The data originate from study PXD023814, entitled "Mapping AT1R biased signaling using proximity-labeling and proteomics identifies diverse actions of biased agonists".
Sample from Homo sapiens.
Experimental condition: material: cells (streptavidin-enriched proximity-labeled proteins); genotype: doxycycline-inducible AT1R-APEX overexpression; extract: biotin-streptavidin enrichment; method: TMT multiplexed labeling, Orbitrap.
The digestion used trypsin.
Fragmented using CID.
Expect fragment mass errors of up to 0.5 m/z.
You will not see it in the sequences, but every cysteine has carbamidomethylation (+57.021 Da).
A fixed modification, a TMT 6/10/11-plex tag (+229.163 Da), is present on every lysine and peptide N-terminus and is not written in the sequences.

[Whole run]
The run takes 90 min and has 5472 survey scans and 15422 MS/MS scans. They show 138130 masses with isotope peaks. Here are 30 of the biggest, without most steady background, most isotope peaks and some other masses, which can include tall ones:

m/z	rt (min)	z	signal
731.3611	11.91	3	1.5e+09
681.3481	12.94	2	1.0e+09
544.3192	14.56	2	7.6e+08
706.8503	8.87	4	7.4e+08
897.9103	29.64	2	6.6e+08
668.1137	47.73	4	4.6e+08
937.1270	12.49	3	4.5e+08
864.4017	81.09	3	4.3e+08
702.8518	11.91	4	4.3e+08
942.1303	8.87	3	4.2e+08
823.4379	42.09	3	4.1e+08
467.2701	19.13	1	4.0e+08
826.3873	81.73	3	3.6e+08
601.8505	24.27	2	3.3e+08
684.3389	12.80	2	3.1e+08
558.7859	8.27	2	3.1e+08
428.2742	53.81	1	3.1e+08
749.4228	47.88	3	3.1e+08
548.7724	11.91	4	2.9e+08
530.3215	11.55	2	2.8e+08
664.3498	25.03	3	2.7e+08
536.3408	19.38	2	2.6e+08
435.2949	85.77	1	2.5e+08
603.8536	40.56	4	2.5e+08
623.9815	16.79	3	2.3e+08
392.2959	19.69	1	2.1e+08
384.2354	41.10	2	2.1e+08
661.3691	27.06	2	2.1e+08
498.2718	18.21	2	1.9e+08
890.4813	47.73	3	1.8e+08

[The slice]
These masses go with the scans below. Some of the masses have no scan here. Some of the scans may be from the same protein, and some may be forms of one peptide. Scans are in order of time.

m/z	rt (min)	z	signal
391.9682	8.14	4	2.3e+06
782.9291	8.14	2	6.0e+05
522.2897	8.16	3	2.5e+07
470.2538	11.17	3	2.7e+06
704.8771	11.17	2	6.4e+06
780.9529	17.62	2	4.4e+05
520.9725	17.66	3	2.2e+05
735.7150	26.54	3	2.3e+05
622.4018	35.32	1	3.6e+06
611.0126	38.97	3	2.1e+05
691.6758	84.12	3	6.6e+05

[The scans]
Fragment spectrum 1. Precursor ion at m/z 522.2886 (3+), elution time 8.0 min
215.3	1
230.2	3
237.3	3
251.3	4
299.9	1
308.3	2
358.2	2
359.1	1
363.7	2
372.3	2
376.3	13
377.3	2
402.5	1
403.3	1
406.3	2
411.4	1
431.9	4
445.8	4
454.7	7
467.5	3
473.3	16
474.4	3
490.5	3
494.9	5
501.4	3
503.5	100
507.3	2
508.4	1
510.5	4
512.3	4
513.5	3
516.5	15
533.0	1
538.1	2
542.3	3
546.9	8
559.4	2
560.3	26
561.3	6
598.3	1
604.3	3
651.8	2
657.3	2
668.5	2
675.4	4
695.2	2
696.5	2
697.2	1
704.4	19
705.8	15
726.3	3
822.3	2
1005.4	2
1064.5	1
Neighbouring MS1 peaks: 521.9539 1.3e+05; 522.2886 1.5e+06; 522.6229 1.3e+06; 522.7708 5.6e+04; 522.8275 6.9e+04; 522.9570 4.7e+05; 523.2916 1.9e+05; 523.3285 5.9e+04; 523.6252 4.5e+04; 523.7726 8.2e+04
Candidate: RDNQFDSPK 99%
Protein: Insulin receptor substrate 4 (IRS4, O14654)
Annotation:
* 237.3 = y2(2+)
* 251.3 = b2(2+)
* 308.3 = b3(2+)
* 372.3 = b4(2+)
* 376.3 = y1
* 377.3 = y1 M+1
* 445.8 = b5(2+)
* 473.3 = y2
* 474.4 = y2 M+1
* 501.4 = b2
* 503.5 = b6(2+)
* 516.5 = precursor-18(3+)
* 542.3 = y3-18
* 546.9 = b7(2+)
* 560.3 = y3
* 561.3 = y3 M+1
* 675.4 = y4
* 726.3 = b4-17
* 1064.5 = y7

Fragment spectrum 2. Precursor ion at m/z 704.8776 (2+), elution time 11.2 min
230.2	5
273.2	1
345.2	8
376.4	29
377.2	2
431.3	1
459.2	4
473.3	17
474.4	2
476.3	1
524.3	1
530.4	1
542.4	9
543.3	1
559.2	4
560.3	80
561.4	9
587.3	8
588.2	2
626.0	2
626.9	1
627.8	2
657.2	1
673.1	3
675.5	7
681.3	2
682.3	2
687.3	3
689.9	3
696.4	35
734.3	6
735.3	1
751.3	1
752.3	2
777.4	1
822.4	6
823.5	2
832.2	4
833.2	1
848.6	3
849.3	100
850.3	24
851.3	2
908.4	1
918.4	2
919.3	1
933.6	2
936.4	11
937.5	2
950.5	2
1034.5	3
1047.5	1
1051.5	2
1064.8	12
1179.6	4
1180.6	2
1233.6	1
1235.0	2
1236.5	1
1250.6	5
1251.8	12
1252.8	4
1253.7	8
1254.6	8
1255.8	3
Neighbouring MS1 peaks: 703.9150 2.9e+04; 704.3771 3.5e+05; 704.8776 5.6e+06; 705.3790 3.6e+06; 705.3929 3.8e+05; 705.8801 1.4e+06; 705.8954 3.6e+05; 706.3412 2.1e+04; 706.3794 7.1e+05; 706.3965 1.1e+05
Relative to scan 1, the neutral mass is about 156.10 Da lighter. The peaks in common include that scan's y1, y2, y3 and y4. Shifted by that mass: scan 1's b2 to 345.2 (b1 here).
Candidate: DNQFDSPK 99%
Protein: Insulin receptor substrate 4 (IRS4, O14654)
Annotation:
* 345.2 = b1
* 376.4 = y1
* 377.2 = y1 M+1
* 459.2 = b2
* 473.3 = y2
* 474.4 = y2 M+1
* 542.4 = y3-18
* 559.2 = a3
* 560.3 = y3
* 561.4 = y3 M+1
* 587.3 = b3
* 588.2 = b3 M+1
* 675.5 = y4
* 696.4 = precursor-18(2+)
* 734.3 = b4
* 735.3 = b4 M+1
* 822.4 = y5
* 823.5 = y5 M+1
* 849.3 = b5
* 850.3 = b5 M+1
* 936.4 = b6
* 937.5 = b6 M+1

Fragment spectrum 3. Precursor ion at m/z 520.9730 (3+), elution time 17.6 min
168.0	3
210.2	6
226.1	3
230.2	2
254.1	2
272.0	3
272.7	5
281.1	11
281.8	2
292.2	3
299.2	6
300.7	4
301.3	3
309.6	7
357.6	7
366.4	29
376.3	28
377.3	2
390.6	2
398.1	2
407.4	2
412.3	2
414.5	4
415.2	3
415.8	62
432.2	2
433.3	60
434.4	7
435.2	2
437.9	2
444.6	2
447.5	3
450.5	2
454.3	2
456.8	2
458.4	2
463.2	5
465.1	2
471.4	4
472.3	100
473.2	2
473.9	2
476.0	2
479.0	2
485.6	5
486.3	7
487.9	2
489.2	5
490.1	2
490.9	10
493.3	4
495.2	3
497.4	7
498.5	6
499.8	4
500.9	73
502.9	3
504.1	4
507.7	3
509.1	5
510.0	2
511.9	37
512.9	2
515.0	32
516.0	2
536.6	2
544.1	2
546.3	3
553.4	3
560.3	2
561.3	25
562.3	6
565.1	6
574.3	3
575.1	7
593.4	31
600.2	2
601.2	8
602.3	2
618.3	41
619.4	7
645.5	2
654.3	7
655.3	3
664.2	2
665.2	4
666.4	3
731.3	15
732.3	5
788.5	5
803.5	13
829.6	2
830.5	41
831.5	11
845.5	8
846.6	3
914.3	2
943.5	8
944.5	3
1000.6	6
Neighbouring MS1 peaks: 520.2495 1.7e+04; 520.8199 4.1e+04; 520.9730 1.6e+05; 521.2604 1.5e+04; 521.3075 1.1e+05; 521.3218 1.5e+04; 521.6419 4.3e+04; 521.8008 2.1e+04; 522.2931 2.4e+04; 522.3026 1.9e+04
Candidate: GDETVVIGQGK 99%
Protein: Kinesin heavy chain isoform 5C (KIF5C, O60282)
Annotation:
* 281.1 = y3(2+)
* 366.4 = y5(2+) or b5(2+)
* 376.3 = y1
* 377.3 = y1 M+1
* 415.8 = b6(2+) or y6(2+)
* 433.3 = y2
* 434.4 = y2 M+1
* 472.3 = b7(2+)
* 500.9 = b8(2+)
* 515.0 = precursor-18(3+)
* 561.3 = y3
* 562.3 = y3 M+1
* 593.4 = b10(2+)
* 618.3 = y4
* 619.4 = y4 M+1
* 731.3 = b5 or y5
* 830.5 = y6
* 831.5 = y6 M+1
* 943.5 = b7
* 944.5 = b7 M+1
* 1000.6 = b8

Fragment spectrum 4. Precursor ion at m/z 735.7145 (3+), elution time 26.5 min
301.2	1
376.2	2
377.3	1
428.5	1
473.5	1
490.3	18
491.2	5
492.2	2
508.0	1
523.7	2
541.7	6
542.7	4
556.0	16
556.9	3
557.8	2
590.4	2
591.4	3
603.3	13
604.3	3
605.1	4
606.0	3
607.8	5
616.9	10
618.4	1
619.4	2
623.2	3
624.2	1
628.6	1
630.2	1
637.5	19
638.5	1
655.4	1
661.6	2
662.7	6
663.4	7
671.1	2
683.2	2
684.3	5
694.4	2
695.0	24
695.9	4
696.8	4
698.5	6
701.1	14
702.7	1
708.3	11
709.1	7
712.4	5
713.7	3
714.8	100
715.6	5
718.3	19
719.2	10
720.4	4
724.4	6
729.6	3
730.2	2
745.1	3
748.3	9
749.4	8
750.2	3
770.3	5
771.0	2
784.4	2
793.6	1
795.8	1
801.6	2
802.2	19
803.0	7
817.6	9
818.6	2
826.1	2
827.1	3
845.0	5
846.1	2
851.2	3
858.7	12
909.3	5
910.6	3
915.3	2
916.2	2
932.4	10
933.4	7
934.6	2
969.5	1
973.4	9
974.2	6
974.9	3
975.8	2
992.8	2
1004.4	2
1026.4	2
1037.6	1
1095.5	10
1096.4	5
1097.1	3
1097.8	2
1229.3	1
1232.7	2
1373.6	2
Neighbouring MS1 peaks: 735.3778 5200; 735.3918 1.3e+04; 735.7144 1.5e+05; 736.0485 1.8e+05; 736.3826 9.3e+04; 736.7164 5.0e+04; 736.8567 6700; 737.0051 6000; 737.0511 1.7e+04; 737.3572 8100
Candidate: M(+15.99)ELEPQHYDVDINK 99%
Protein: Pleckstrin homology domain-containing family A member 6 (PLEKHA6, Q9Y2H5)
Annotation:
* 376.2 = y1
* 490.3 = y2
* 491.2 = y2 M+1
* 556.0 = b7(2+)
* 603.3 = y3
* 604.3 = y3 M+1
* 616.9 = y8(2+)
* 619.4 = b3
* 637.5 = b8(2+)
* 695.0 = b9(2+)
* 718.3 = y4
* 719.2 = y4 M+1
* 748.3 = b4
* 802.2 = b11(2+)
* 817.6 = y5
* 818.6 = y5 M+1
* 858.7 = b12(2+)
* 932.4 = y6
* 933.4 = y6 M+1
* 973.4 = b6
* 1095.5 = y7
* 1096.4 = y7 M+1

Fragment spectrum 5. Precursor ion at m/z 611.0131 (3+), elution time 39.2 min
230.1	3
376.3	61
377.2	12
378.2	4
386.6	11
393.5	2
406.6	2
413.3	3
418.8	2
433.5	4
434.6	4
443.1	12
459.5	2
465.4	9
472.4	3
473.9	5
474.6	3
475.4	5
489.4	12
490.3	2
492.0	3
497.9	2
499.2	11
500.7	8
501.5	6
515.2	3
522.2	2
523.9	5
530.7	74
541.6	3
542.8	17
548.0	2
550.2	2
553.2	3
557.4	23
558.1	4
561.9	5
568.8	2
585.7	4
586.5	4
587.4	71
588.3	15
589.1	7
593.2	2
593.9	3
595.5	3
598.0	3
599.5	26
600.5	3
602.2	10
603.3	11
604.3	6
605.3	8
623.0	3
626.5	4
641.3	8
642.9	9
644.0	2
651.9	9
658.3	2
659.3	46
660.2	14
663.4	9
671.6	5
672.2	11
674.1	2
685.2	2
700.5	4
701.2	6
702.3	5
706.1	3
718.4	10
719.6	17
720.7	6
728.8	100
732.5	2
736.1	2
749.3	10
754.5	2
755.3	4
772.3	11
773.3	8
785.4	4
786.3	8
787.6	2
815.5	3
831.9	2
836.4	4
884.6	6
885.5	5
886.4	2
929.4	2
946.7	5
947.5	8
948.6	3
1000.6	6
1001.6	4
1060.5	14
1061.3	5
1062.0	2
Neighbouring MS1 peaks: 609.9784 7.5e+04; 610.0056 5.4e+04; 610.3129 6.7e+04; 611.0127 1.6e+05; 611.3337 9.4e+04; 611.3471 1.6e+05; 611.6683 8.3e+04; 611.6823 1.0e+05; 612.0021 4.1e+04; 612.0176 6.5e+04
Candidate: AASEPSLDLDNLK 99%
Protein: Bone morphogenetic protein receptor type-2 (BMPR2, Q13873)
Annotation:
* 376.3 = y1
* 377.2 = y1 M+1
* 386.6 = b6(2+)
* 443.1 = b7(2+)
* 489.4 = y2
* 490.3 = y2 M+1
* 500.7 = b8(2+)
* 530.7 = y7(2+)
* 557.4 = b9(2+)
* 603.3 = y3
* 672.2 = b11(2+)
* 685.2 = b5
* 718.4 = y4
* 719.6 = b12-18(2+)
* 728.8 = b12(2+)
* 772.3 = b6

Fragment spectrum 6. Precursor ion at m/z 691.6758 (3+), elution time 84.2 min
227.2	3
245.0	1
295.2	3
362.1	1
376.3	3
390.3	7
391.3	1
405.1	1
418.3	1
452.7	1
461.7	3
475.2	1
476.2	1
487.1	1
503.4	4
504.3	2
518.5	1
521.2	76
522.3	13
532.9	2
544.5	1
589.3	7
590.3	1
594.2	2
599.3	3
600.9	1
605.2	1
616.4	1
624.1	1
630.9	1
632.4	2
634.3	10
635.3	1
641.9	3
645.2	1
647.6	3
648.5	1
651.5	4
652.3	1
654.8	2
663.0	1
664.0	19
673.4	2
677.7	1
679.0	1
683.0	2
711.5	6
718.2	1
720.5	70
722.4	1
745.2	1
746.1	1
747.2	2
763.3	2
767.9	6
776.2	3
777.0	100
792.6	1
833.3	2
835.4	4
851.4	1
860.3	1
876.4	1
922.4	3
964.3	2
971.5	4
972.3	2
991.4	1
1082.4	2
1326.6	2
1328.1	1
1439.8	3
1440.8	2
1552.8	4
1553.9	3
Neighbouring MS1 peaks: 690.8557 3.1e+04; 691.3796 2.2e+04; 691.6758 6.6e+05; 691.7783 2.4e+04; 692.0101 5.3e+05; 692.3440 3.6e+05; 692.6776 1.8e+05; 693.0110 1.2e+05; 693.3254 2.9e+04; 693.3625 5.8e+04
Candidate: VFIMDSCDELIPEYL 99%
Protein: Heat shock protein HSP 90-beta (HSP90AB1, P08238) (or a close relative)
Annotation:
* 295.2 = y2
* 521.2 = y4
* 522.3 = y4 M+1
* 532.9 = b7-18(2+)
* 589.3 = b3
* 590.3 = b3 M+1
* 599.3 = b8(2+)
* 634.3 = y5
* 635.3 = y5 M+1
* 664.0 = b9(2+)
* 711.5 = b10-18(2+)
* 720.5 = b4 or b10(2+)
* 767.9 = b11-18(2+)
* 777.0 = b11(2+)
* 835.4 = b5
* 922.4 = b6
* 971.5 = b14(2+)
* 1082.4 = b7
* 1326.6 = b9
* 1439.8 = b10
* 1440.8 = b10 M+1
* 1552.8 = b11
* 1553.9 = b11 M+1

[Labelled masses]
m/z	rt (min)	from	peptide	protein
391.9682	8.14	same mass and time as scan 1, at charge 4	RDNQFDSPK	IRS4
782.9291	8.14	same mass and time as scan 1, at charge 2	RDNQFDSPK	IRS4
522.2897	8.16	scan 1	RDNQFDSPK	IRS4
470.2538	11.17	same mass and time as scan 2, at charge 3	DNQFDSPK	IRS4
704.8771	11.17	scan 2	DNQFDSPK	IRS4
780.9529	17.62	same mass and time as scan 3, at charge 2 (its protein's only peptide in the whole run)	GDETVVIGQGK	KIF5C (rests on one peptide)
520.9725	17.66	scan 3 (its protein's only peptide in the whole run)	GDETVVIGQGK	KIF5C (rests on one peptide)
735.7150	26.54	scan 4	M(+15.99)ELEPQHYDVDINK	PLEKHA6
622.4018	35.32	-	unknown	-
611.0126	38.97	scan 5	AASEPSLDLDNLK	BMPR2
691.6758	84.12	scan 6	VFIMDSCDELIPEYL	HSP90AB1 (or a close relative)

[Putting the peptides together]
- Scans 1 and 2: 2 peptides of Insulin receptor substrate 4 (IRS4, O14654). These scans cover residues 1246-1254 of its 1257 residues.